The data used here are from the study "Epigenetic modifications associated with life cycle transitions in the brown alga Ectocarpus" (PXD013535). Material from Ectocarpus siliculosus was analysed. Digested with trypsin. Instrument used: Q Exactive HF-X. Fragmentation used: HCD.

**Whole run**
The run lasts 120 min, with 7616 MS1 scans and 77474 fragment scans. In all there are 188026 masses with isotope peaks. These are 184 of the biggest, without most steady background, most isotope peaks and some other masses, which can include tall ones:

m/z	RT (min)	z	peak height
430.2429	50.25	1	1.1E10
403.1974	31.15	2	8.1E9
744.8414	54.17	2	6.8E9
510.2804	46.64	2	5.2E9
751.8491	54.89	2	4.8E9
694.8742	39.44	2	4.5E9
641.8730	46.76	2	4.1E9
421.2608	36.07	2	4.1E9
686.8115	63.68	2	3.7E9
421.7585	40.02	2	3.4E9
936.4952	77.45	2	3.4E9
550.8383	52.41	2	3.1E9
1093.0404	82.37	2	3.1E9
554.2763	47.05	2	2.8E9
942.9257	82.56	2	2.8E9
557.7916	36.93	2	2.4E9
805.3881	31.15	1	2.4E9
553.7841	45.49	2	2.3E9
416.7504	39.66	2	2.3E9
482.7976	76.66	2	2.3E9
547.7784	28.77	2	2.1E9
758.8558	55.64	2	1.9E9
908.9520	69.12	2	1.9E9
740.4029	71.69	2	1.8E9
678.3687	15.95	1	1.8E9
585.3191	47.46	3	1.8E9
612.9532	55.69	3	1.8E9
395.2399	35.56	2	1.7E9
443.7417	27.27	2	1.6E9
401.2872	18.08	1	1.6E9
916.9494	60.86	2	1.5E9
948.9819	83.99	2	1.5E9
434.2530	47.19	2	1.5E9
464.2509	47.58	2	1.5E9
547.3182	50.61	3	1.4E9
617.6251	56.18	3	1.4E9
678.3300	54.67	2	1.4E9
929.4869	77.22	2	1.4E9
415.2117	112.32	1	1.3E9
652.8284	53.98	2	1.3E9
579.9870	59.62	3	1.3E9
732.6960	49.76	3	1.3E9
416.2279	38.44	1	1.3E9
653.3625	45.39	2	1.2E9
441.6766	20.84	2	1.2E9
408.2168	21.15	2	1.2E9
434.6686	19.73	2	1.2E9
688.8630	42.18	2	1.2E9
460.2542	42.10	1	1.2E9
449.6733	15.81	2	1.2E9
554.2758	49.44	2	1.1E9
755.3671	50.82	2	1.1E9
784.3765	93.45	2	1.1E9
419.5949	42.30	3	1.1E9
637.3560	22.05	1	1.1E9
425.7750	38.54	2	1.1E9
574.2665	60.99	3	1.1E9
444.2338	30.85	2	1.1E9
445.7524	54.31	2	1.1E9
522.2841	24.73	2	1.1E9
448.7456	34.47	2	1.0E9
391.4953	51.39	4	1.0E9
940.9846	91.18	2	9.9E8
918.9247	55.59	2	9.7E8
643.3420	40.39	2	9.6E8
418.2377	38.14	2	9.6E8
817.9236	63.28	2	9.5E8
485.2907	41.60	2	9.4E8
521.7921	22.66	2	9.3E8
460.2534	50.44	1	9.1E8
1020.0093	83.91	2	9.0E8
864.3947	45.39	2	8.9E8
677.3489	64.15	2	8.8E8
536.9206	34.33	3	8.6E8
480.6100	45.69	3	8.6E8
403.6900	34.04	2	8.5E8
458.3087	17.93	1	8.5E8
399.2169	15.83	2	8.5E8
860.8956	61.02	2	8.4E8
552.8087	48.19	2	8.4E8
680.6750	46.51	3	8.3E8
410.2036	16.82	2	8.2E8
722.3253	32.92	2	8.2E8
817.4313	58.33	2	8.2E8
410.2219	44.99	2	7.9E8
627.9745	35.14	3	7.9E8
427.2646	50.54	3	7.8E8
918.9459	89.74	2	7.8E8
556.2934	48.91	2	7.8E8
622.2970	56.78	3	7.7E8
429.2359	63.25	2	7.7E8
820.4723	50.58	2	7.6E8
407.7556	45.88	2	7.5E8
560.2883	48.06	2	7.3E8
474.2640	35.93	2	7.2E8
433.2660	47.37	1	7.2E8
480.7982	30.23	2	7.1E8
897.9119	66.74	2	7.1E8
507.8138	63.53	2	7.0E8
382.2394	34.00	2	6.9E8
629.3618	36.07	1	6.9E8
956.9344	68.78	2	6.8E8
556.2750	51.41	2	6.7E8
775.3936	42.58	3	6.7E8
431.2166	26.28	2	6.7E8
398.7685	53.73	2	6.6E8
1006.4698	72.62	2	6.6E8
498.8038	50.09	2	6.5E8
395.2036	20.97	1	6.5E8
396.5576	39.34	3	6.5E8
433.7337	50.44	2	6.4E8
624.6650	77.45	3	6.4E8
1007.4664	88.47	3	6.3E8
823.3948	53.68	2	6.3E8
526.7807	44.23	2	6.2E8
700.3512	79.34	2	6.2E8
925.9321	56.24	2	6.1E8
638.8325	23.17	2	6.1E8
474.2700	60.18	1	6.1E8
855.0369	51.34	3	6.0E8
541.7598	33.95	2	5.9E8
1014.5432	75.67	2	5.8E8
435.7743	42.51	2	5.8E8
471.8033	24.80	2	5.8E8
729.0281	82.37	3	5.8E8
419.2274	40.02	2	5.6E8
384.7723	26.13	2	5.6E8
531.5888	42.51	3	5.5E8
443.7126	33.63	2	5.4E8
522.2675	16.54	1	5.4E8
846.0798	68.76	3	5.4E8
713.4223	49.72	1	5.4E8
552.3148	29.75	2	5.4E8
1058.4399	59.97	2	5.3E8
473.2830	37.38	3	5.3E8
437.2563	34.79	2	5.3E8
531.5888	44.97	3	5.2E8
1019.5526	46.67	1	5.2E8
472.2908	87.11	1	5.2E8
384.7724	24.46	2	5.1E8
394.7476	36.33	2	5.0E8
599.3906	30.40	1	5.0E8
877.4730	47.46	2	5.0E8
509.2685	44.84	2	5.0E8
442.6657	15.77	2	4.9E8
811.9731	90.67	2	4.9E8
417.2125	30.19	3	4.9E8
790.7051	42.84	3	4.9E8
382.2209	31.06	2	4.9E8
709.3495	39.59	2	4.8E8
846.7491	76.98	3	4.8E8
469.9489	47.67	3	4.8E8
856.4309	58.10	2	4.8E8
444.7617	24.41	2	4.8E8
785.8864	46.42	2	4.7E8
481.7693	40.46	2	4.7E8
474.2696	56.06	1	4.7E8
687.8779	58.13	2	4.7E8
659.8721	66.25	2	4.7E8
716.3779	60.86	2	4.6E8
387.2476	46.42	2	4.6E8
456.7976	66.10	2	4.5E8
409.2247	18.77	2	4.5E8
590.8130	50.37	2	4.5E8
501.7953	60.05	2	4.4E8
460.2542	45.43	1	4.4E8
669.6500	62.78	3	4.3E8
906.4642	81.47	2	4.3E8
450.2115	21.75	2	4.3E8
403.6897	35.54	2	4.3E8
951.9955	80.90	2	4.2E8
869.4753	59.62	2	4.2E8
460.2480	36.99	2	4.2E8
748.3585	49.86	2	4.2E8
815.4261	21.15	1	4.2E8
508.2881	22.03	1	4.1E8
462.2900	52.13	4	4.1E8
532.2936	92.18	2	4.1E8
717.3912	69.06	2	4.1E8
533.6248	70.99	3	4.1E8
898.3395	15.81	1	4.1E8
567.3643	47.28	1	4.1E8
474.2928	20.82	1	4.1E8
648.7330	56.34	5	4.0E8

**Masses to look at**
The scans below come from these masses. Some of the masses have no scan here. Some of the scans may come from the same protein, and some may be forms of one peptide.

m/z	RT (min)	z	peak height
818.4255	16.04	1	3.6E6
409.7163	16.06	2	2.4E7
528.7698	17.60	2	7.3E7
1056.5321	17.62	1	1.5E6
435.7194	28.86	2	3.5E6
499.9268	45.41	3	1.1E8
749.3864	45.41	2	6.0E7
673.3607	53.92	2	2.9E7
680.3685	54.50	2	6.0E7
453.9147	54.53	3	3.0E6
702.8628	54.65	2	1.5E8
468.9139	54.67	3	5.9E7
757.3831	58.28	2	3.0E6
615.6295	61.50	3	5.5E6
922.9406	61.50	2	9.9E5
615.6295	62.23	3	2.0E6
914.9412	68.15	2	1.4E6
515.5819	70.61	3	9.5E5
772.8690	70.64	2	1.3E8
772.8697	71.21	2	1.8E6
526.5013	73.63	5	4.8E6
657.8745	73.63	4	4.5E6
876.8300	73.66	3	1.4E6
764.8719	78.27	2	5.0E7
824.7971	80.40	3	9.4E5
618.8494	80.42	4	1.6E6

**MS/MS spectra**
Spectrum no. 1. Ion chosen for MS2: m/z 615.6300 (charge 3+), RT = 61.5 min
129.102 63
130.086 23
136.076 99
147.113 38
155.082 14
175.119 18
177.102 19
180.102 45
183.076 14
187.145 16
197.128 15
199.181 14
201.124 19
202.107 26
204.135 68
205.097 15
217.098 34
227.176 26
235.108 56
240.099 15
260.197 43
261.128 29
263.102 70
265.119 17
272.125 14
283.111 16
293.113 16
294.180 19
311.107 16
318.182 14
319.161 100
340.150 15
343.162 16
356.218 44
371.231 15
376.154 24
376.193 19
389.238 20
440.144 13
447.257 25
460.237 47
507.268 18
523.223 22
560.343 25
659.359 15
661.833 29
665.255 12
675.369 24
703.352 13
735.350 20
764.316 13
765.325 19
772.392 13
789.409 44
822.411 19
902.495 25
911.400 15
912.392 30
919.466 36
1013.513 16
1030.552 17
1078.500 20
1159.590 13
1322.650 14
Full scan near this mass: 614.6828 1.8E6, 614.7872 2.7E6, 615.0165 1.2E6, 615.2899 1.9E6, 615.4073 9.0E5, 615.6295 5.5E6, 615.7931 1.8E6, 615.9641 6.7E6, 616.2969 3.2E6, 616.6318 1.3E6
Assignments: 147.11 -> y1, 204.14 -> y2, 319.16 -> y3, 447.26 -> y4, 560.34 -> y5, 675.37 -> y6, 789.41 -> y7, 902.50 -> y8, 1030.55 -> y9, 1159.59 -> y10, 1322.65 -> y11, 661.83 -> y11++, 735.35 -> y12++, 263.10 -> b2, 523.22 -> b4, 129.10 -> y1-H2O, 130.09 -> y1-NH3, 772.39 -> y7-NH3, 507.27 -> y9-NH3++, 703.35 -> y12-CH4SO++, 235.11 -> a2, 261.13 -> internal-LM(ox), 265.12 -> internal-YE-CO, 283.11 -> internal-M(ox)Y-CO, 293.11 -> internal-YE, 311.11 -> internal-M(ox)Y, 343.16 -> internal-LND, 376.15 -> internal-DLM(ox), 136.08 -> Y immonium
Potential peptides:
* FDLM(ox)YEQLNDLKN(deam)GK (confident)

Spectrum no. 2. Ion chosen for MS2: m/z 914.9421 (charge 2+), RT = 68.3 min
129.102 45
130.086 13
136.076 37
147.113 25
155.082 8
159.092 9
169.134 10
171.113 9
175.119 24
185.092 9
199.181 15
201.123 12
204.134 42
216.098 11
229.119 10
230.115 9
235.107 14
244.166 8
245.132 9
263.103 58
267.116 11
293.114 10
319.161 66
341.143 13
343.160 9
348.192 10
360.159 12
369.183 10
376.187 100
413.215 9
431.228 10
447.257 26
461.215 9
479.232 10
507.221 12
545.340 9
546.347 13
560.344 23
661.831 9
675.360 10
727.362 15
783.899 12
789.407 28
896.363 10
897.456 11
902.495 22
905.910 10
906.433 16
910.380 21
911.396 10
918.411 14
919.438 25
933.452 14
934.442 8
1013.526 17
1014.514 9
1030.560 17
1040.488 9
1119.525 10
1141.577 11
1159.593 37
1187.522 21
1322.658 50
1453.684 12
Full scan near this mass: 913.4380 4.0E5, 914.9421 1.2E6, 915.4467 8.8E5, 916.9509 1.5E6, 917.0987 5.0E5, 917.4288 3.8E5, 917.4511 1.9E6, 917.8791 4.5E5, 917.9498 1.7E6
Relative to scan 1, this peptide measures about 16.00 Da lighter. Shared peaks include that scan's y5, y6, y7, y8, y9, y10, y11 and y11++. Moved by the same mass, divided by the ion's charge: scan 1's b4 to 507.22, y12++ to 727.36.
Assignments: 147.11 -> y1, 204.13 -> y2, 319.16 -> y3, 447.26 -> y4, 560.34 -> y5, 675.36 -> y6, 789.41 -> y7, 902.50 -> y8, 1030.56 -> y9, 1159.59 -> y10, 1322.66 -> y11, 661.83 -> y11++, 1453.68 -> y12, 727.36 -> y12++, 783.90 -> y13++, 263.10 -> b2, 376.19 -> b3, 507.22 -> b4, 1040.49 -> b8, 129.10 -> y1-H2O, 130.09 -> y1-NH3, 1013.53 -> y9-NH3, 1141.58 -> y10-H2O, 910.38 -> b7-NH3, 235.11 -> a2, 348.19 -> a3, 479.23 -> a4, 906.43 -> precursor-NH3++, 201.12 -> internal-DL-CO, 229.12 -> internal-DL, 245.13 -> internal-LM, 293.11 -> internal-YE, 343.16 -> internal-LND, 360.16 -> internal-DLM, 136.08 -> Y immonium
Potential peptides:
* FDLMYEQLNDLKN(deam)GK (confident)

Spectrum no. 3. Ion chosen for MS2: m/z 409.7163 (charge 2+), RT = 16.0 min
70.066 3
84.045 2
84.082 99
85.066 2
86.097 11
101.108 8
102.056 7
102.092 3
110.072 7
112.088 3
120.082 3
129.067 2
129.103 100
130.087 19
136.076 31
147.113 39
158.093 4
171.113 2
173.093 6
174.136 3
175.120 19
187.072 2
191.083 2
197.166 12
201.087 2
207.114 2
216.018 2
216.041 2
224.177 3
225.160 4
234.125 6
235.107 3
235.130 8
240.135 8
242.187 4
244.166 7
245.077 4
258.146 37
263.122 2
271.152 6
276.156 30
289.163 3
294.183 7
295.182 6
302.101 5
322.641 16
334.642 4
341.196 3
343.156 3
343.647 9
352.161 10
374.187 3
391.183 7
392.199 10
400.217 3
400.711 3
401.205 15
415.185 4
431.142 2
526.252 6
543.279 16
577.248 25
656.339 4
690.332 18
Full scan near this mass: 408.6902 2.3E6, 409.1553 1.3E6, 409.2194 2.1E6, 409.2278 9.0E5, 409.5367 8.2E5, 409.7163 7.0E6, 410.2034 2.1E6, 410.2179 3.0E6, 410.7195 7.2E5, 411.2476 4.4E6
Assignments: 147.11 -> y1, 276.16 -> y2, 391.18 -> y3, 577.25 -> y5, 690.33 -> y6, 242.19 -> b2, 543.28 -> b5, 129.10 -> y1-H2O, 130.09 -> y1-NH3, 258.15 -> y2-H2O, 224.18 -> b2-H2O, 225.16 -> b2-NH3, 526.25 -> b5-NH3, 101.11 -> a1, 400.71 -> precursor-H2O++, 401.21 -> precursor-NH3++, 302.10 -> internal-GED, 415.19 -> internal-LGED, 431.14 -> internal-GEDE, 84.05 -> E-H2O immonium, 84.08 -> K-NH3 immonium, 86.10 -> L/I immonium, 102.06 -> E immonium
Potential peptides:
* KLGEDEK (confident)

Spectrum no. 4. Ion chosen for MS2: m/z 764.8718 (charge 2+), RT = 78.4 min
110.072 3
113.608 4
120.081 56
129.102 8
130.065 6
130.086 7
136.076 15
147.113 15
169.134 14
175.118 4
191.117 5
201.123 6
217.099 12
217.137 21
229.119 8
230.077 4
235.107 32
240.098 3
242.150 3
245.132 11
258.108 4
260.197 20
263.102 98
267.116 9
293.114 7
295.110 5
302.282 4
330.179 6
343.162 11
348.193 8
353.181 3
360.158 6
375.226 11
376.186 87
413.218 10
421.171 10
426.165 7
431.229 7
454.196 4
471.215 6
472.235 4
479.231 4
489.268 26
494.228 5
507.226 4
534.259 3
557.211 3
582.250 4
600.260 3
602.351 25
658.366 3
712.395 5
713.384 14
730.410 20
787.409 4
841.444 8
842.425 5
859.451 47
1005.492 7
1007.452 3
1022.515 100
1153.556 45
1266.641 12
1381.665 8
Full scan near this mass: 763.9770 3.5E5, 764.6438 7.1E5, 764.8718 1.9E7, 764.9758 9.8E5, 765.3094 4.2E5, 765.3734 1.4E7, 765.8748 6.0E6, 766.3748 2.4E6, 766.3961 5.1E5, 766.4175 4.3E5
Against scan 2, this peptide measures about 300.14 Da lighter. Recurring here: that scan's b2, b3, b4 and y1. Shifted by that mass: that scan's y5 to 260.20 (y2 here), y6 to 375.23 (y3 here), y7 to 489.27 (y4 here), y8 to 602.35 (y5 here), y9 to 730.41 (y6 here).
Assignments: 147.11 -> y1, 260.20 -> y2, 375.23 -> y3, 489.27 -> y4, 602.35 -> y5, 730.41 -> y6, 859.45 -> y7, 1022.52 -> y8, 1153.56 -> y9, 1266.64 -> y10, 1381.67 -> y11, 263.10 -> b2, 376.19 -> b3, 507.23 -> b4, 129.10 -> y1-H2O, 130.09 -> y1-NH3, 712.40 -> y6-H2O, 713.38 -> y6-NH3, 841.44 -> y7-H2O, 842.43 -> y7-NH3, 1005.49 -> y8-NH3, 235.11 -> a2, 348.19 -> a3, 479.23 -> a4, 201.12 -> internal-DL-CO, 217.14 -> internal-LM-CO, 229.12 -> internal-DL, 230.08 -> internal-ND, 240.10 -> internal-EQ-H2O, 242.15 -> internal-QL, 245.13 -> internal-LM, 258.11 -> internal-EQ, 267.12 -> internal-MY-CO, 293.11 -> internal-YE, 295.11 -> internal-MY, 343.16 -> internal-LND, 360.16 -> internal-DLM, 421.17 -> internal-YEQ, 534.26 -> internal-YEQL, 120.08 -> F immonium, 136.08 -> Y immonium
Potential peptides:
* FDLMYEQLNDLK (confident)

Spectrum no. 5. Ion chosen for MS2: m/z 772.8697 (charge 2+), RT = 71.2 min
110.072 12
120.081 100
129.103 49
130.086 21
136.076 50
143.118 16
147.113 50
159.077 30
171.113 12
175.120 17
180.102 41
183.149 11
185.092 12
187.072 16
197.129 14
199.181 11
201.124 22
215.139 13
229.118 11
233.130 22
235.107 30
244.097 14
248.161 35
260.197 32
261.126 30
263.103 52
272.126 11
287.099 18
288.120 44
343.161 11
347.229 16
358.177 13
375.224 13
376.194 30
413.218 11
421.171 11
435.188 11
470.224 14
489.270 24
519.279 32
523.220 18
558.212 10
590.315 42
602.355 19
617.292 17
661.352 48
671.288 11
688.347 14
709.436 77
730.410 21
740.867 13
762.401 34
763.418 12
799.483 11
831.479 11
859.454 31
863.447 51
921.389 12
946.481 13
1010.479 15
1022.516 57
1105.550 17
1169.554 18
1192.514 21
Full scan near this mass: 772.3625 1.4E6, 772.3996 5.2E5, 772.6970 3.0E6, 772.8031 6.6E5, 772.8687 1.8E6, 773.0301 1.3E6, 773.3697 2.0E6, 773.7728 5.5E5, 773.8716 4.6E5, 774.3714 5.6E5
Relative to scan 4, the neutral mass is about 16.00 Da heavier. The peaks in common include scan 4's y1, y2, y3, y4, y5, y6, y7 and y8. Shifted by that mass: that scan's b4 to 523.22, y9 to 1169.55.
Assignments: 147.11 -> y1, 260.20 -> y2, 375.22 -> y3, 489.27 -> y4, 602.36 -> y5, 730.41 -> y6, 859.45 -> y7, 1022.52 -> y8, 1169.55 -> y9, 263.10 -> b2, 523.22 -> b4, 129.10 -> y1-H2O, 130.09 -> y1-NH3, 1105.55 -> y9-CH4SO, 358.18 -> b3-H2O, 235.11 -> a2, 740.87 -> precursor-CH4SO++, 343.16 -> internal-LND, 421.17 -> internal-YEQ, 120.08 -> F immonium, 136.08 -> Y immonium
Potential peptides:
* FDLM(ox)YEQLNDLK (confident)
Likely interfering peptide: TGEFSLGGGDVGDLM(ox)TTAAGDVTK (3+), giving 159.08 -> b2, 248.16 -> y2, 288.12 -> b3, 347.23 -> y3, 435.19 -> b4, 519.28 -> y5, 590.32 -> y6, 661.35 -> y7, 762.40 -> y8, 863.45 -> y9, 1010.48 -> y10, 1192.51 -> b13

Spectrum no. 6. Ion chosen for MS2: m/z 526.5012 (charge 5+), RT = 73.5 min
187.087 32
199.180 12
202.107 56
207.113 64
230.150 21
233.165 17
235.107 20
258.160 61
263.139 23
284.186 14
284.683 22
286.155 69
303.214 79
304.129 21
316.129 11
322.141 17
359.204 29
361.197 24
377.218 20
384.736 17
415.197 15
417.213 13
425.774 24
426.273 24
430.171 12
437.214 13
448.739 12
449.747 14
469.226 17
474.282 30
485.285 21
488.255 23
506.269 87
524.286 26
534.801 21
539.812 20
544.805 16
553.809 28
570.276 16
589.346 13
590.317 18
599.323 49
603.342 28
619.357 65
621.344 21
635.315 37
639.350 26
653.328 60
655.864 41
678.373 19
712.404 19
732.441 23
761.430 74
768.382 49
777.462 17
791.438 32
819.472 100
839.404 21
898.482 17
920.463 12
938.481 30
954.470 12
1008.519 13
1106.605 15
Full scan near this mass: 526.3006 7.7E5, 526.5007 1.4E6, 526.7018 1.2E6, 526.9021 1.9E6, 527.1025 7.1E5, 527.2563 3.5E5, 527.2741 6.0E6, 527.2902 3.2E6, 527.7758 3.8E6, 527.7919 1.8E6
Assignments: 303.21 -> y2, 761.43 -> y6, 898.48 -> y7, 449.75 -> y7++, 534.80 -> y9++, 599.32 -> y10++, 655.86 -> y11++, 712.40 -> y12++, 570.28 -> b5, 448.74 -> b8++, 1106.61 -> b10, 553.81 -> b10++, 603.34 -> b11++, 590.32 -> y10-H2O++, 544.81 -> b10-H2O++, 437.21 -> internal-EGLH, 469.23 -> internal-PEEI
Potential peptides:
* TPEEIKPTPIVIIEGLHPFVDKR (fairly confident)

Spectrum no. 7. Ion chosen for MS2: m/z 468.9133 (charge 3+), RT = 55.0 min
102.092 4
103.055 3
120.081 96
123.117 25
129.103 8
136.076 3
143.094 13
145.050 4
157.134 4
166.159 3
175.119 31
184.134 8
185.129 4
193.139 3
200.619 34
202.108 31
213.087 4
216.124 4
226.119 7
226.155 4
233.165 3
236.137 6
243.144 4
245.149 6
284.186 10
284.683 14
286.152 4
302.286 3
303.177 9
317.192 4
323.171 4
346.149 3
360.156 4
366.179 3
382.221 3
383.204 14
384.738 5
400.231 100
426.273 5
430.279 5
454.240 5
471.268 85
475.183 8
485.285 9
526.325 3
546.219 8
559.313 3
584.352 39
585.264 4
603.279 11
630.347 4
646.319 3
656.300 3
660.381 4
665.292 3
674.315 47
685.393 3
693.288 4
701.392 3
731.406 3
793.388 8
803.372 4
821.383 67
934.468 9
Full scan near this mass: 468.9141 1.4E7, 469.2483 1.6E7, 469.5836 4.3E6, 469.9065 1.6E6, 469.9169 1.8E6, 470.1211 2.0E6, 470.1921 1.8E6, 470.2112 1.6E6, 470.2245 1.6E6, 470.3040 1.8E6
Assignments: 175.12 -> y1, 303.18 -> y2, 400.23 -> y3, 200.62 -> y3++, 471.27 -> y4, 236.14 -> y4++, 584.35 -> y5, 226.16 -> b2, 603.28 -> b5, 674.32 -> b6, 821.38 -> b7, 934.47 -> b8, 286.15 -> y2-NH3, 382.22 -> y3-H2O, 383.20 -> y3-NH3, 454.24 -> y4-NH3, 323.17 -> b3-H2O, 585.26 -> b5-H2O, 656.30 -> b6-H2O, 803.37 -> b7-H2O, 646.32 -> a6, 793.39 -> a7, 157.13 -> internal-IA-CO, 185.13 -> internal-IA, 213.09 -> internal-PD, 226.12 -> internal-PQ, 360.16 -> internal-PDF, 475.18 -> internal-PDFD, 546.22 -> internal-PDFDA, 693.29 -> internal-PDFDAF, 120.08 -> F immonium
Potential peptides:
* KPDFDAFIAPQR (confident)

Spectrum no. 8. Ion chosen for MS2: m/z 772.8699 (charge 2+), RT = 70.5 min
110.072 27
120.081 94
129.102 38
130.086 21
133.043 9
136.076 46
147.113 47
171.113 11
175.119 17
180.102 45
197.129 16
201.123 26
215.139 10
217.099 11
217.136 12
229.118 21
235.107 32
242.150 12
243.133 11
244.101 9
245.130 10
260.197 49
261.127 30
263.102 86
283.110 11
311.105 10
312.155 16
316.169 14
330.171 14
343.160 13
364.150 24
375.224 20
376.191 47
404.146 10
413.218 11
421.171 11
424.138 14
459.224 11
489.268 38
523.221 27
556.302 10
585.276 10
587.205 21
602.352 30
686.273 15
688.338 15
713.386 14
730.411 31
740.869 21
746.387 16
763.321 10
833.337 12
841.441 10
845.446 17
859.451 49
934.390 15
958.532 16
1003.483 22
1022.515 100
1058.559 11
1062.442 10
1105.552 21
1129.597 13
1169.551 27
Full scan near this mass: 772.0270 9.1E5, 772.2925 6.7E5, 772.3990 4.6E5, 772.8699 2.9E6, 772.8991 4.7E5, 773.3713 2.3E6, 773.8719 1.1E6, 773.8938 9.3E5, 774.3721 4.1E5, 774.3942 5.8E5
The same precursor as scan 5. The peaks in common include that scan's y2, y3, y4, y5, y6, y7, y8 and y9.
Assignments: 147.11 -> y1, 260.20 -> y2, 375.22 -> y3, 489.27 -> y4, 602.35 -> y5, 730.41 -> y6, 859.45 -> y7, 1022.52 -> y8, 1169.55 -> y9, 585.28 -> y9++, 263.10 -> b2, 376.19 -> b3, 523.22 -> b4, 129.10 -> y1-H2O, 130.09 -> y1-NH3, 713.39 -> y6-NH3, 841.44 -> y7-H2O, 1105.55 -> y9-CH4SO, 459.22 -> b4-CH4SO, 235.11 -> a2, 740.87 -> precursor-CH4SO++, 201.12 -> internal-DL-CO, 229.12 -> internal-DL, 242.15 -> internal-QL, 261.13 -> internal-LM(ox), 283.11 -> internal-M(ox)Y-CO, 311.11 -> internal-M(ox)Y, 343.16 -> internal-LND, 421.17 -> internal-YEQ, 120.08 -> F immonium, 136.08 -> Y immonium
Potential peptides:
* FDLM(ox)YEQLNDLK (confident)

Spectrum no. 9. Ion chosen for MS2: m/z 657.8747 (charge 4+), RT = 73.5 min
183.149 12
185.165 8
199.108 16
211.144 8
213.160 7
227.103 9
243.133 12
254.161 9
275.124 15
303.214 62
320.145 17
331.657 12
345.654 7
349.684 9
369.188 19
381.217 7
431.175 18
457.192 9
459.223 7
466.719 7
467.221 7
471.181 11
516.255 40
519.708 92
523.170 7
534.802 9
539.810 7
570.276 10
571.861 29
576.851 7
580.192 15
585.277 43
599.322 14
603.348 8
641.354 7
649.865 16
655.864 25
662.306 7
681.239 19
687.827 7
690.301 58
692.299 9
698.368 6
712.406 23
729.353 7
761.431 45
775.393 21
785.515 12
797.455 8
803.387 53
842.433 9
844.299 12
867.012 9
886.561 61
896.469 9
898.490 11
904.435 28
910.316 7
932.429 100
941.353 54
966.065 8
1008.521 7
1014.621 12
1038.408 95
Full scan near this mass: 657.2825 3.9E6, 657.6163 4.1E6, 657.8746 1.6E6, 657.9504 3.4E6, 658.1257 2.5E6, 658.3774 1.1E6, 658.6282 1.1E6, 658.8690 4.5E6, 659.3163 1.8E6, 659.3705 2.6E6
The same neutral mass as scan 6, at another charge and at about the same time. Recurring here: scan 6's b11++, y2, y6, y7, y9++, y10++, y11++ and y12++.
Assignments: 303.21 -> y2, 761.43 -> y6, 381.22 -> y6++, 898.49 -> y7, 534.80 -> y9++, 599.32 -> y10++, 655.86 -> y11++, 712.41 -> y12++, 867.01 -> y15++, 966.07 -> y17++, 199.11 -> b2, 457.19 -> b4, 570.28 -> b5, 698.37 -> b6, 349.68 -> b6++, 896.47 -> b8, 603.35 -> b11++, 459.22 -> internal-PFVD
Potential peptides:
* TPEEIKPTPIVIIEGLHPFVDKR (confident)

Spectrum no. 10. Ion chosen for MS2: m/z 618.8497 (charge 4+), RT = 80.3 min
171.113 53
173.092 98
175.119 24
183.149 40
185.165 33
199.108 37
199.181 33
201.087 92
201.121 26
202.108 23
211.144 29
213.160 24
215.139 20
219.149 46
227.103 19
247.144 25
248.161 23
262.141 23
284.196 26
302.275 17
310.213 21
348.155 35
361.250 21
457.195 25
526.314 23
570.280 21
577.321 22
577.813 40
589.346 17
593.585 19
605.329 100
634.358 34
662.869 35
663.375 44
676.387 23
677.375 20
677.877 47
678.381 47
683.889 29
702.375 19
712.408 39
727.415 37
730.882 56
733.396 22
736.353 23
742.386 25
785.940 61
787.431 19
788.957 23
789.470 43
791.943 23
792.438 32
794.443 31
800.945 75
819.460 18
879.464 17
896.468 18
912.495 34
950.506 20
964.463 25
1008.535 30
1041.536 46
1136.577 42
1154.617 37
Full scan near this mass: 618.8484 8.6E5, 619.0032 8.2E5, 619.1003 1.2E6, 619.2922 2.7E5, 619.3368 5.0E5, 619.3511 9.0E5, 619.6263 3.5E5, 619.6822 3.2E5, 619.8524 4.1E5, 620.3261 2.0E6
Relative to scan 6, this peptide measures about 156.10 Da lighter. Shared peaks include that scan's b5. Moved by the same mass, divided by the ion's charge: that scan's y6 to 605.33 (y5 here), y7 to 742.39 (y6 here), y11++ to 577.81 (y10++ here), y12++ to 634.36 (y11++ here).
Assignments: 262.14 -> y2, 605.33 -> y5, 742.39 -> y6, 912.50 -> y8, 1041.54 -> y9, 1154.62 -> y10, 577.81 -> y10++, 634.36 -> y11++, 683.89 -> y12++, 788.96 -> y14++, 526.31 -> y14+++, 593.59 -> y21++++, 199.11 -> b2, 457.20 -> b4, 570.28 -> b5, 896.47 -> b8, 800.95 -> b15-NH3++, 171.11 -> a2, 310.21 -> internal-PIV
Potential peptides:
* TPEEIKPTPIVIIEGLHPFVDK (confident)

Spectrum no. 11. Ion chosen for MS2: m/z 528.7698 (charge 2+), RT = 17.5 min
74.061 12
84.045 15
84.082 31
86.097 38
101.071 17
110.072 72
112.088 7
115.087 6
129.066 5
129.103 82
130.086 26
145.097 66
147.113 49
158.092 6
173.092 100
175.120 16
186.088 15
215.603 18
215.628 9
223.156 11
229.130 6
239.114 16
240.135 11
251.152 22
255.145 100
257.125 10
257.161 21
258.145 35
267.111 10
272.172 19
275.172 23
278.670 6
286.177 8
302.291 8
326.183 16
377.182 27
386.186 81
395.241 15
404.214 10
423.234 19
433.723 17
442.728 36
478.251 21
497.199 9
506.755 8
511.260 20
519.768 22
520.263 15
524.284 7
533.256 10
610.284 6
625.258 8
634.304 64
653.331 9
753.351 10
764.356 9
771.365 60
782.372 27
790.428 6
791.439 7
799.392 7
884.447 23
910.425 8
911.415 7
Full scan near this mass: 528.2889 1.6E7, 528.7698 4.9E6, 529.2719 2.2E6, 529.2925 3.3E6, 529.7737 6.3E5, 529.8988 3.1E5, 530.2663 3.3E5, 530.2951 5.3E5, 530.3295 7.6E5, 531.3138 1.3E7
Assignments: 147.11 -> y1, 275.17 -> y2, 404.21 -> y3, 533.26 -> y4, 634.30 -> y5, 771.37 -> y6, 386.19 -> y6++, 884.45 -> y7, 442.73 -> y7++, 478.25 -> y8++, 173.09 -> b2, 286.18 -> b3, 423.23 -> b4, 524.28 -> b5, 653.33 -> b6, 782.37 -> b7, 910.43 -> b8, 129.10 -> y1-H2O, 130.09 -> y1-NH3, 257.16 -> y2-H2O, 258.15 -> y2-NH3, 753.35 -> y6-H2O, 377.18 -> y6-H2O++, 433.72 -> y7-H2O++, 764.36 -> b7-H2O, 74.06 -> a1, 145.10 -> a2, 395.24 -> a4, 519.77 -> precursor-H2O++, 520.26 -> precursor-NH3++, 223.16 -> internal-LH-CO, 239.11 -> internal-HT, 251.15 -> internal-LH, 497.20 -> internal-HTEE, 84.05 -> E-H2O immonium, 84.08 -> K-NH3 immonium, 86.10 -> L/I immonium, 101.07 -> Q immonium, 110.07 -> H immonium
Potential peptides:
* TALHTEEQK (confident)

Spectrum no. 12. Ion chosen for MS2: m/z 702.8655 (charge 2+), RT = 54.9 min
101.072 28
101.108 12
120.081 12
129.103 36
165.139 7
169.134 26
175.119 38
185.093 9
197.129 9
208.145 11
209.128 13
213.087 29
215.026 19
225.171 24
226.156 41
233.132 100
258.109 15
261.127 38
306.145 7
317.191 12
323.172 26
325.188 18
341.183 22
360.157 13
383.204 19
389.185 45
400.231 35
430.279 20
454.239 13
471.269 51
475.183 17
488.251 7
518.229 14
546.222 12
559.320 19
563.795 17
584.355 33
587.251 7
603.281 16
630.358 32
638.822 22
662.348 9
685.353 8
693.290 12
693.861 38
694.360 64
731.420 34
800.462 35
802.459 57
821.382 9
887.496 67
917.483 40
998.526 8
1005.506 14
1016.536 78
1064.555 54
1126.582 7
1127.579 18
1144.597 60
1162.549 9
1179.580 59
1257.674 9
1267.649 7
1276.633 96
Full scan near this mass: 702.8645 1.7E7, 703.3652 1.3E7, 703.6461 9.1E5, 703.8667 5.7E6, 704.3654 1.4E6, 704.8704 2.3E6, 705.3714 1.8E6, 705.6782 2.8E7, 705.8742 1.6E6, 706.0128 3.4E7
The same neutral mass as scan 7, in a different charge state and at about the same time. The peaks in common include scan 7's b2, b5, b7, y1, y3, y4 and y5.
Assignments: 175.12 -> y1, 400.23 -> y3, 471.27 -> y4, 584.36 -> y5, 731.42 -> y6, 802.46 -> y7, 917.48 -> y8, 1064.56 -> y9, 1179.58 -> y10, 1276.63 -> y11, 638.82 -> y11++, 226.16 -> b2, 341.18 -> b3, 488.25 -> b4, 603.28 -> b5, 821.38 -> b7, 1005.51 -> b9, 383.20 -> y3-NH3, 454.24 -> y4-NH3, 1162.55 -> y10-NH3, 208.15 -> b2-H2O, 209.13 -> b2-NH3, 323.17 -> b3-H2O, 101.11 -> a1, 693.86 -> precursor-H2O++, 694.36 -> precursor-NH3++, 185.09 -> internal-PD-CO, 213.09 -> internal-PD, 360.16 -> internal-PDF, 475.18 -> internal-PDFD, 546.22 -> internal-PDFDA, 693.29 -> internal-PDFDAF, 101.07 -> Q immonium, 120.08 -> F immonium
Potential peptides:
* KPDFDAFIAPQR (confident)
Likely interfering peptide: M(ox)LQESVAAELAAR (2+), giving 261.13 -> b2, 389.19 -> b3, 430.28 -> y4, 518.23 -> b4, 559.32 -> y5, 630.36 -> y6, 800.46 -> y8, 887.50 -> y9, 1016.54 -> y10, 1144.60 -> y11, 1257.67 -> y12

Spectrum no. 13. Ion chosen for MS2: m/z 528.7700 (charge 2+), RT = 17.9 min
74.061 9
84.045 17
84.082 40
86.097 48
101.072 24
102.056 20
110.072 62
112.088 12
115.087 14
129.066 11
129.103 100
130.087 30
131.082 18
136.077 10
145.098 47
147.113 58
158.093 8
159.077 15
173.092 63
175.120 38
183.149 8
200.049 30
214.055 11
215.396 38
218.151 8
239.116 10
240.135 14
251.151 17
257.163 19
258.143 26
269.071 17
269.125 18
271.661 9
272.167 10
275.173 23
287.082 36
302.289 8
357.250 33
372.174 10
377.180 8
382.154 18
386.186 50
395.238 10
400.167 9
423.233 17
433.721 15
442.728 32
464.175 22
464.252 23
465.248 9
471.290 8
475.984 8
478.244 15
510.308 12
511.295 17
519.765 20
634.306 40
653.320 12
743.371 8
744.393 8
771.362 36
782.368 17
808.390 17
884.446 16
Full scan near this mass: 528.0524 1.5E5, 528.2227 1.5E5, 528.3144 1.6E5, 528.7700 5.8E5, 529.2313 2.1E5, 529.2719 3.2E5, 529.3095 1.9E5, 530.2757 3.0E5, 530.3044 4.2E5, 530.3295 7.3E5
Same precursor as scan 11 and at about the same time. The peaks in common include scan 11's y1, y2, y5, y6, y6++, y7, y7++ and y8++.
Assignments: 147.11 -> y1, 275.17 -> y2, 634.31 -> y5, 771.36 -> y6, 386.19 -> y6++, 884.45 -> y7, 442.73 -> y7++, 478.24 -> y8++, 173.09 -> b2, 423.23 -> b4, 653.32 -> b6, 782.37 -> b7, 129.10 -> y1-H2O, 130.09 -> y1-NH3, 257.16 -> y2-H2O, 258.14 -> y2-NH3, 377.18 -> y6-H2O++, 433.72 -> y7-H2O++, 74.06 -> a1, 145.10 -> a2, 395.24 -> a4, 519.77 -> precursor-H2O++, 239.12 -> internal-HT, 251.15 -> internal-LH, 84.05 -> E-H2O immonium, 84.08 -> K-NH3 immonium, 86.10 -> L/I immonium, 101.07 -> Q immonium, 102.06 -> E immonium, 110.07 -> H immonium
Potential peptides:
* TALHTEEQK (confident)

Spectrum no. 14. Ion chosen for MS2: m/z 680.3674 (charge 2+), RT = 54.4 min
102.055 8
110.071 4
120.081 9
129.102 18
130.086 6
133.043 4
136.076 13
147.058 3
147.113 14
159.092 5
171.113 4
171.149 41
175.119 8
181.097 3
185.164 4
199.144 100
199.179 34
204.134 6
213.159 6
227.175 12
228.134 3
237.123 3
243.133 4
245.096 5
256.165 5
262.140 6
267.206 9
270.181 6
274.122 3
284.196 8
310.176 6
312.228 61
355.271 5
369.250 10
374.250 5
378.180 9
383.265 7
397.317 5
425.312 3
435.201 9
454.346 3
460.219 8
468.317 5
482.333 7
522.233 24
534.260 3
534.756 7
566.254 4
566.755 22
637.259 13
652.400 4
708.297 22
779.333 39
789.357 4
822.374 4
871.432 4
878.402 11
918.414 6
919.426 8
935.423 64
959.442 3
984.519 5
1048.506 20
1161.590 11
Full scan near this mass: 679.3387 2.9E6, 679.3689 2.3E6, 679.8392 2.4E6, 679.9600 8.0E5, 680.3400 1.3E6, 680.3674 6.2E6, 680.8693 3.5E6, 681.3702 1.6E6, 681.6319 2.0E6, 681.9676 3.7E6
Assignments: 147.11 -> y1, 204.13 -> y2, 378.18 -> y3, 435.20 -> y4, 522.23 -> y5, 637.26 -> y6, 708.30 -> y7, 779.33 -> y8, 878.40 -> y9, 935.42 -> y10, 1048.51 -> y11, 1161.59 -> y12, 199.14 -> b2, 312.23 -> b3, 425.31 -> b4, 482.33 -> b5, 129.10 -> y1-H2O, 130.09 -> y1-NH3, 171.15 -> a2, 397.32 -> a4, 171.11 -> internal-IG, 185.16 -> internal-VL-CO, 199.18 -> internal-LI-CO, 213.16 -> internal-VL, 227.18 -> internal-LI, 228.13 -> internal-GVA, 270.18 -> internal-IGV, 284.20 -> internal-LIG, 383.27 -> internal-VLIG
Potential peptides:
* VVLIGVAADSGC(pam)GK (fairly confident)

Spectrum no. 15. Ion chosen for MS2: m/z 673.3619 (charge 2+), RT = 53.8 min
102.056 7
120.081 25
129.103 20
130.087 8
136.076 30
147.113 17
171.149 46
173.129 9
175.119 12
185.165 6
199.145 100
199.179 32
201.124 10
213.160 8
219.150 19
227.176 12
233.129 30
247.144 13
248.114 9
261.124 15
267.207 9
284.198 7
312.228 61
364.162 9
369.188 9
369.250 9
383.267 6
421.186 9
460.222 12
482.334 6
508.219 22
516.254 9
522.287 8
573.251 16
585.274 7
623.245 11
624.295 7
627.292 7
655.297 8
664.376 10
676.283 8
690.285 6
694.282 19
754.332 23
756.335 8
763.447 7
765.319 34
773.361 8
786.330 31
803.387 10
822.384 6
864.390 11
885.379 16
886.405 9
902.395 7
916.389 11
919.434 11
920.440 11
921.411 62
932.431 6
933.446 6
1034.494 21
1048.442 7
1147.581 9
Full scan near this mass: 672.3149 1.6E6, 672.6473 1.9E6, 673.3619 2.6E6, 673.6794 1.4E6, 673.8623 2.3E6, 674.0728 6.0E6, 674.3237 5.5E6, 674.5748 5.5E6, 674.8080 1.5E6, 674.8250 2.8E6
Against scan 14, the neutral mass is about 14.01 Da lighter. Shared peaks include that scan's b2, b3, b5 and y1. Moved by the same mass: scan 14's y3 to 364.16, y4 to 421.19, y5 to 508.22, y6 to 623.25, y7 to 694.28.
Assignments: 147.11 -> y1, 364.16 -> y3, 421.19 -> y4, 508.22 -> y5, 623.25 -> y6, 694.28 -> y7, 765.32 -> y8, 864.39 -> y9, 921.41 -> y10, 1034.49 -> y11, 1147.58 -> y12, 199.15 -> b2, 312.23 -> b3, 482.33 -> b5, 129.10 -> y1-H2O, 130.09 -> y1-NH3, 171.15 -> a2, 185.17 -> internal-VL-CO, 199.18 -> internal-LI-CO, 213.16 -> internal-VL, 227.18 -> internal-LI, 284.20 -> internal-LIG, 383.27 -> internal-VLIG
Potential peptides:
* VVLIGVAADSGC(cam)GK (confident)

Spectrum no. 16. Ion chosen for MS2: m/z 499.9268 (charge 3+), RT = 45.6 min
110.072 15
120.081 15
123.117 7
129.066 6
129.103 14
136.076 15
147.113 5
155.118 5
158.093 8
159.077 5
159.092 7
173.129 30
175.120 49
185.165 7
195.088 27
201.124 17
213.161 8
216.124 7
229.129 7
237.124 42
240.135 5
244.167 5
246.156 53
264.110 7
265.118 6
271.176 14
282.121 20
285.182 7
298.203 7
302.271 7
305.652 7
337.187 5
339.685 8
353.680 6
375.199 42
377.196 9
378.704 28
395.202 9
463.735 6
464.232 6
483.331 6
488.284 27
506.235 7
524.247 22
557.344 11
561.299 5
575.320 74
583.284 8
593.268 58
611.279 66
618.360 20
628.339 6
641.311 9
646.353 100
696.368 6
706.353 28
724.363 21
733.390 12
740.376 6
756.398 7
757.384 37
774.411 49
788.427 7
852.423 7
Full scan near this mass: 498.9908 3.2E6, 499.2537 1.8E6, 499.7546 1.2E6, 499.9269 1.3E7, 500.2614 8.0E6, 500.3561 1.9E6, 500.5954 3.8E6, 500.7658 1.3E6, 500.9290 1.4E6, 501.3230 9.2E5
Assignments: 175.12 -> y1, 246.16 -> y2, 375.20 -> y3, 488.28 -> y4, 575.32 -> y5, 646.35 -> y6, 774.41 -> y7, 195.09 -> b2, 282.12 -> b3, 395.20 -> b4, 524.25 -> b5, 611.28 -> b6, 724.36 -> b7, 852.42 -> b8, 158.09 -> y1-NH3, 229.13 -> y2-NH3, 628.34 -> y6-H2O, 756.40 -> y7-H2O, 757.38 -> y7-NH3, 378.70 -> y7-H2O++, 264.11 -> b3-H2O, 377.20 -> b4-H2O, 506.24 -> b5-H2O, 593.27 -> b6-H2O, 706.35 -> b7-H2O, 353.68 -> b7-H2O++, 583.28 -> a6, 696.37 -> a7, 159.08 -> internal-AS, 173.13 -> internal-SL-CO, 201.12 -> internal-SL, 110.07 -> H immonium
Potential peptides:
* GHSLESIQASIEAR (confident)

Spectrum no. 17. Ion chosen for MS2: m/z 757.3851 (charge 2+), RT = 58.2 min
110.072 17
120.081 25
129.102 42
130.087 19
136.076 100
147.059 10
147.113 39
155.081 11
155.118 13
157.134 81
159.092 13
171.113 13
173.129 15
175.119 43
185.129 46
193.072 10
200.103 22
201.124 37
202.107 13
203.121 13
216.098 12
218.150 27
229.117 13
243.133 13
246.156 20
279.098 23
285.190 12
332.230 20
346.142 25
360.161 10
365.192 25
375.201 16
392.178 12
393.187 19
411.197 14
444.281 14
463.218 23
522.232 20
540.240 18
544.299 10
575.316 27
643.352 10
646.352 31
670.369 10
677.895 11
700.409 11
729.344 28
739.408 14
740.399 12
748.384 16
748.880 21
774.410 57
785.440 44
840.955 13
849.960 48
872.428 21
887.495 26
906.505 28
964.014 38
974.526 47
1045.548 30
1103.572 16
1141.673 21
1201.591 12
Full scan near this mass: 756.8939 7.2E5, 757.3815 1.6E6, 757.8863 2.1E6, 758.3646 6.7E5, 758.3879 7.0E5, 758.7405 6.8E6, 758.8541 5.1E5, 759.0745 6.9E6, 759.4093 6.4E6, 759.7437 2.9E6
Compared with scan 16, this peptide measures about 16.00 Da heavier. The peaks in common include scan 16's y1, y2, y3, y5, y6 and y7. Shifted by that mass: that scan's b4 to 411.20, b5 to 540.24.
Assignments: 175.12 -> y1, 246.16 -> y2, 375.20 -> y3, 575.32 -> y5, 646.35 -> y6, 774.41 -> y7, 887.50 -> y8, 974.53 -> y9, 1103.57 -> y10, 411.20 -> b4, 540.24 -> b5, 193.07 -> b2-H2O, 393.19 -> b4-H2O, 522.23 -> b5-H2O, 748.38 -> precursor-H2O++, 110.07 -> H immonium, 748.88 -> precursor-H2O++ M+1
Potential peptides:
* GH(ox)SLESIQASIEAR (leaning)

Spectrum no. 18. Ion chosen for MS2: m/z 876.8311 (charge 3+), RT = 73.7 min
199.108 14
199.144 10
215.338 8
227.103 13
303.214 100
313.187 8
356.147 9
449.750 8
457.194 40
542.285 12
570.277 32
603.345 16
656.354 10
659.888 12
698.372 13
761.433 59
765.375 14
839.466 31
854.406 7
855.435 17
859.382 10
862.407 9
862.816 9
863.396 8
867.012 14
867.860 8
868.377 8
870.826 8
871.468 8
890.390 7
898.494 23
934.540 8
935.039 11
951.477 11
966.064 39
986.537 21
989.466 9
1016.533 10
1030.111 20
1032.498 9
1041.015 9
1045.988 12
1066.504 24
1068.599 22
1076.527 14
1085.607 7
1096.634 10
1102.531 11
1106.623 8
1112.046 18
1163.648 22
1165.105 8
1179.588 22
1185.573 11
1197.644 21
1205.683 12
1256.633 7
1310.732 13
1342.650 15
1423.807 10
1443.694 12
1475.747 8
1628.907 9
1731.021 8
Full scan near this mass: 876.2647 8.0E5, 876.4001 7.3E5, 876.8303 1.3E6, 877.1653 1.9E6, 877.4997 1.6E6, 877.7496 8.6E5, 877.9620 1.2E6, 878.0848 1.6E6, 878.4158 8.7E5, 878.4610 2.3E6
The same neutral mass as scan 9, at another charge and at about the same time. The peaks in common include scan 9's b5, b6, b11++, y2, y6, y7, y15++ and y17++.
Assignments: 303.21 -> y2, 761.43 -> y6, 898.49 -> y7, 449.75 -> y7++, 1068.60 -> y9, 1197.64 -> y10, 1310.73 -> y11, 1423.81 -> y12, 867.01 -> y15++, 966.06 -> y17++, 1030.11 -> y18++, 199.11 -> b2, 457.19 -> b4, 570.28 -> b5, 698.37 -> b6, 1106.62 -> b10, 1205.68 -> b11, 603.35 -> b11++, 659.89 -> b12++, 934.54 -> b17++, 1163.65 -> b21++, 542.29 -> a5, 870.83 -> precursor-H2O+++, 227.10 -> internal-PE, 356.15 -> internal-PEE, 935.04 -> b17++ M+1
Potential peptides:
* TPEEIKPTPIVIIEGLHPFVDKR (confident)

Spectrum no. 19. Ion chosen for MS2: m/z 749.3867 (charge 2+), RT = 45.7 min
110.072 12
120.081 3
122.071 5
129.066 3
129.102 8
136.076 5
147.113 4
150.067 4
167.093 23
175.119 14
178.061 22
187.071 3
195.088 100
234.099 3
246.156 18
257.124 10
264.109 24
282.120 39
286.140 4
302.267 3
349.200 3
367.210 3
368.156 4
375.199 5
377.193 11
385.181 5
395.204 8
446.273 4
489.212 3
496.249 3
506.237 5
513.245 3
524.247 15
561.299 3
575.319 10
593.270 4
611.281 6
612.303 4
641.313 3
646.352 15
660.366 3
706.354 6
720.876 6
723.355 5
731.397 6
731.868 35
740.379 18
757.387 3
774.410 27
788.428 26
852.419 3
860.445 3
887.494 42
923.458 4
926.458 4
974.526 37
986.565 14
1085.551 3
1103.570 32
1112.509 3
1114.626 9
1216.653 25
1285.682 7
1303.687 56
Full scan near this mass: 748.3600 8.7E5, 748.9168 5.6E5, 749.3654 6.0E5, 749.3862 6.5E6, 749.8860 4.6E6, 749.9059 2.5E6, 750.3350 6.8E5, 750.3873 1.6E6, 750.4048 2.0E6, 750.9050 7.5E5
Same neutral mass as scan 16, in a different charge state and at about the same time. The peaks in common include that scan's b6, b8, y1, y2, y3, y5, y6 and y7.
Assignments: 175.12 -> y1, 246.16 -> y2, 375.20 -> y3, 575.32 -> y5, 646.35 -> y6, 774.41 -> y7, 887.49 -> y8, 974.53 -> y9, 1103.57 -> y10, 1216.65 -> y11, 1303.69 -> y12, 720.88 -> y13++, 195.09 -> b2, 282.12 -> b3, 395.20 -> b4, 524.25 -> b5, 611.28 -> b6, 852.42 -> b8, 923.46 -> b9, 757.39 -> y7-NH3, 1085.55 -> y10-H2O, 1285.68 -> y12-H2O, 264.11 -> b3-H2O, 377.19 -> b4-H2O, 506.24 -> b5-H2O, 593.27 -> b6-H2O, 706.35 -> b7-H2O, 167.09 -> a2, 367.21 -> a4, 496.25 -> a5, 740.38 -> precursor-H2O++, 110.07 -> H immonium
Potential peptides:
* GHSLESIQASIEAR (confident)
Likely interfering peptide: AGQQQVVGAVDTVAR (2+), giving 129.07 -> b2, 257.12 -> b3, 385.18 -> b4, 446.27 -> y4, 513.25 -> b5, 561.30 -> y5, 660.37 -> y6, 788.43 -> y8, 986.57 -> y10, 1114.63 -> y11

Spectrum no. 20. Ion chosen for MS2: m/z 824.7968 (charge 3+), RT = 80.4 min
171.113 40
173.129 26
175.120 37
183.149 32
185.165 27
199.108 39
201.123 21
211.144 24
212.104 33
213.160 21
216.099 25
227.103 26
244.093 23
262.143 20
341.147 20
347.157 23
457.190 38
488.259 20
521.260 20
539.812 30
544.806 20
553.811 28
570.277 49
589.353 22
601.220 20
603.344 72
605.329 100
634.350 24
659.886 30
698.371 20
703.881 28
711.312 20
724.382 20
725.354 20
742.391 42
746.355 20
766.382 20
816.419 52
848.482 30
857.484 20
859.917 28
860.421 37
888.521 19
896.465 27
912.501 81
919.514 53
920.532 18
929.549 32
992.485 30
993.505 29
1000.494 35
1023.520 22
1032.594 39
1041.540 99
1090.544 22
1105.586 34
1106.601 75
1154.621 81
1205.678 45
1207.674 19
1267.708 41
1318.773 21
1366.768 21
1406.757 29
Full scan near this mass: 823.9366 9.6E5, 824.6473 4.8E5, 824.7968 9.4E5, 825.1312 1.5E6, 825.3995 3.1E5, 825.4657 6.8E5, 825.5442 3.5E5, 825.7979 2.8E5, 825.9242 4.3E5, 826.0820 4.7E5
Same neutral mass as scan 10, at another charge and at about the same time. Recurring here: scan 10's b8, y2, y5, y6, y8, y9, y10 and y11++.
Assignments: 262.14 -> y2, 605.33 -> y5, 742.39 -> y6, 912.50 -> y8, 1041.54 -> y9, 1154.62 -> y10, 1267.71 -> y11, 634.35 -> y11++, 1366.77 -> y12, 199.11 -> b2, 457.19 -> b4, 570.28 -> b5, 698.37 -> b6, 896.47 -> b8, 1106.60 -> b10, 553.81 -> b10++, 1205.68 -> b11, 603.34 -> b11++, 1318.77 -> b12, 659.89 -> b12++, 724.38 -> y6-H2O, 725.35 -> y6-NH3, 1023.52 -> y9-H2O, 488.26 -> b9-H2O++, 544.81 -> b10-H2O++, 857.48 -> b16-NH3++, 171.11 -> a2, 183.15 -> internal-PI-CO, 185.17 -> internal-IV-CO, 211.14 -> internal-PI, 213.16 -> internal-IV, 227.10 -> internal-PE
Potential peptides:
* TPEEIKPTPIVIIEGLHPFVDK (confident)

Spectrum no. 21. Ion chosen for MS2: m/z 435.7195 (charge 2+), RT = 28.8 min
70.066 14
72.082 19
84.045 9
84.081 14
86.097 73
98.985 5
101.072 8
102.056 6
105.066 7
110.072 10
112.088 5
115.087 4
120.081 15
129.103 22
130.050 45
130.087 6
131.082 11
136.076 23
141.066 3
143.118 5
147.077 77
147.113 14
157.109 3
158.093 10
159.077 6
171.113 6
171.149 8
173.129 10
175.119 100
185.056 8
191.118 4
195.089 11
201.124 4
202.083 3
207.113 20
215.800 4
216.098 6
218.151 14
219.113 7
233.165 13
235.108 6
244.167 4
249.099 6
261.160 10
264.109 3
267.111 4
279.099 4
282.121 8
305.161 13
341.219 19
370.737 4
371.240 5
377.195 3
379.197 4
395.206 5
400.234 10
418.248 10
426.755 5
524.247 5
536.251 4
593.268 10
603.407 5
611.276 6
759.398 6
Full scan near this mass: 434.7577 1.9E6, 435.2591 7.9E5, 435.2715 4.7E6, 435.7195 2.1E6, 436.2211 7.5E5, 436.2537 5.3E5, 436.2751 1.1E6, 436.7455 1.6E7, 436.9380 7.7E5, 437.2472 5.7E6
Relative to scan 16, this peptide measures about 627.33 Da lighter. Shared peaks include that scan's b2, b3, b4, b5 and b6. Shifted by that mass: scan 16's y7 to 147.08 (y1 here).
Assignments: 147.08 -> y1, 195.09 -> b2, 282.12 -> b3, 395.21 -> b4, 524.25 -> b5, 611.28 -> b6, 130.05 -> y1-NH3, 264.11 -> b3-H2O, 377.20 -> b4-H2O, 593.27 -> b6-H2O, 84.05 -> E-H2O immonium, 86.10 -> L/I immonium, 101.07 -> Q immonium, 102.06 -> E immonium, 110.07 -> H immonium
Potential peptides:
* GHSLESIQ (confident)

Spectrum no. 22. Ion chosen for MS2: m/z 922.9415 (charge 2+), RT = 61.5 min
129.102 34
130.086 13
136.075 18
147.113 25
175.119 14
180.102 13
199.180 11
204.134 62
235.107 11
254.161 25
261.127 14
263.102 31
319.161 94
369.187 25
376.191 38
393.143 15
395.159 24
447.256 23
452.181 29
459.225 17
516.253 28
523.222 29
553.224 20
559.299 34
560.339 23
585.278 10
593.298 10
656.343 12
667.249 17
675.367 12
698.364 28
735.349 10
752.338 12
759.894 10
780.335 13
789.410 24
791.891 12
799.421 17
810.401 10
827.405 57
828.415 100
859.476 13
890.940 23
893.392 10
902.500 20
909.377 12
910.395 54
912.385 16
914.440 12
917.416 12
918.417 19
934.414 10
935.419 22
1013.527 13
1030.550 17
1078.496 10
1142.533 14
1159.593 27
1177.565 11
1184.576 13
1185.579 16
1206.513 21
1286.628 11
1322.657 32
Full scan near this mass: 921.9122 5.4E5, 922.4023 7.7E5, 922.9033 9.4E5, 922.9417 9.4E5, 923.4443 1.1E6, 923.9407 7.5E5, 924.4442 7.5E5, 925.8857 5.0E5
Same neutral mass as scan 1, in a different charge state and at about the same time. Shared peaks include that scan's y5, y6, y7, y8, y9, y10, y11 and y12++.
Assignments: 147.11 -> y1, 204.13 -> y2, 319.16 -> y3, 447.26 -> y4, 560.34 -> y5, 675.37 -> y6, 789.41 -> y7, 902.50 -> y8, 1030.55 -> y9, 1159.59 -> y10, 1322.66 -> y11, 735.35 -> y12++, 791.89 -> y13++, 263.10 -> b2, 523.22 -> b4, 129.10 -> y1-H2O, 130.09 -> y1-NH3, 1013.53 -> y9-NH3, 759.89 -> y13-CH4SO++, 459.23 -> b4-CH4SO, 235.11 -> a2, 890.94 -> precursor-CH4SO++, 136.08 -> Y immonium
Potential peptides:
* FDLM(ox)YEQLNDLKN(deam)GK (confident)

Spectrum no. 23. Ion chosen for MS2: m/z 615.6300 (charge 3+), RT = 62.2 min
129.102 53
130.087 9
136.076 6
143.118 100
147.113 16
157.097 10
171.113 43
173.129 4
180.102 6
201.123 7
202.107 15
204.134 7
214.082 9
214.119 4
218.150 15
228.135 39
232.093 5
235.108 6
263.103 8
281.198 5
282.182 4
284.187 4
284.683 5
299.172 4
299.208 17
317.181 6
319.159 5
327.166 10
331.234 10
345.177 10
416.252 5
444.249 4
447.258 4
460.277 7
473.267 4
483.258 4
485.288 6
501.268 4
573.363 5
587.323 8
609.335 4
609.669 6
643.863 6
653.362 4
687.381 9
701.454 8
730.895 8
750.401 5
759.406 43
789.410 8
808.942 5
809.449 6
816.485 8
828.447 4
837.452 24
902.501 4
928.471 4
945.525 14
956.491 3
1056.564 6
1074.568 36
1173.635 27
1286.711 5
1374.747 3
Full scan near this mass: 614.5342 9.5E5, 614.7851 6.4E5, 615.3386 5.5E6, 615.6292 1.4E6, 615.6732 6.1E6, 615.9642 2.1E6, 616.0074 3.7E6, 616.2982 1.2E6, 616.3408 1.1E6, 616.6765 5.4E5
The same precursor as scan 1. Recurring here: scan 1's b2, y1, y2, y3, y4, y7 and y8.
Assignments: 147.11 -> y1, 204.13 -> y2, 319.16 -> y3, 447.26 -> y4, 789.41 -> y7, 902.50 -> y8, 263.10 -> b2, 129.10 -> y1-H2O, 130.09 -> y1-NH3, 235.11 -> a2, 136.08 -> Y immonium
Potential peptides:
* FDLM(ox)YEQLNDLKN(deam)GK (fairly confident)

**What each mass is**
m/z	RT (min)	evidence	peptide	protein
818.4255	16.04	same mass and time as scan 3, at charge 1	KLGEDEK	PRK
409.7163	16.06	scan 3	KLGEDEK	PRK
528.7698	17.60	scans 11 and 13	TALHTEEQK	PRK
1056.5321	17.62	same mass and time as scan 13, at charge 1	TALHTEEQK	PRK
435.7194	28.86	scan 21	GHSLESIQ	PRK
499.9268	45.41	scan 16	GHSLESIQASIEAR	PRK
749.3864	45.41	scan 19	GHSLESIQASIEAR	PRK
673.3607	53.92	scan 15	VVLIGVAADSGC(cam)GK	PRK
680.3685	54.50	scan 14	VVLIGVAADSGC(pam)GK	PRK
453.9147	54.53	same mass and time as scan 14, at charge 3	VVLIGVAADSGC(pam)GK	PRK
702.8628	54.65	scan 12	KPDFDAFIAPQR	PRK
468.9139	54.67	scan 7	KPDFDAFIAPQR	PRK
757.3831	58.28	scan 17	GH(ox)SLESIQASIEAR (uncertain)	PRK, if the peptide is right
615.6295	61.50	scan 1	FDLM(ox)YEQLNDLKN(deam)GK	PRK
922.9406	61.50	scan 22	FDLM(ox)YEQLNDLKN(deam)GK	PRK
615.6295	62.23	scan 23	FDLM(ox)YEQLNDLKN(deam)GK	PRK
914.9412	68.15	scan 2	FDLMYEQLNDLKN(deam)GK	PRK
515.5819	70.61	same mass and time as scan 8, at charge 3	FDLM(ox)YEQLNDLK	PRK
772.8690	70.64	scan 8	FDLM(ox)YEQLNDLK	PRK
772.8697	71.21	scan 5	FDLM(ox)YEQLNDLK	PRK
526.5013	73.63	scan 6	TPEEIKPTPIVIIEGLHPFVDKR	PRK
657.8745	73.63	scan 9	TPEEIKPTPIVIIEGLHPFVDKR	PRK
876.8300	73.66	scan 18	TPEEIKPTPIVIIEGLHPFVDKR	PRK
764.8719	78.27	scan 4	FDLMYEQLNDLK	PRK
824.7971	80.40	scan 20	TPEEIKPTPIVIIEGLHPFVDK	PRK
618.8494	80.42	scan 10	TPEEIKPTPIVIIEGLHPFVDK	PRK

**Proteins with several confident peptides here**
- Scans 1, 2, 3, 4, 5, 6, 7, 8, 9, 10, 11, 12, 13, 14, 15, 16, 18, 19, 20, 21, 22 and 23: 10 peptides of Phosphoribulokinase (PRK, D8LBI0). These scans cover residues 76-96, 156-179, 195-217 and 248-273 of its 435 residues. Scan 17 may belong here too.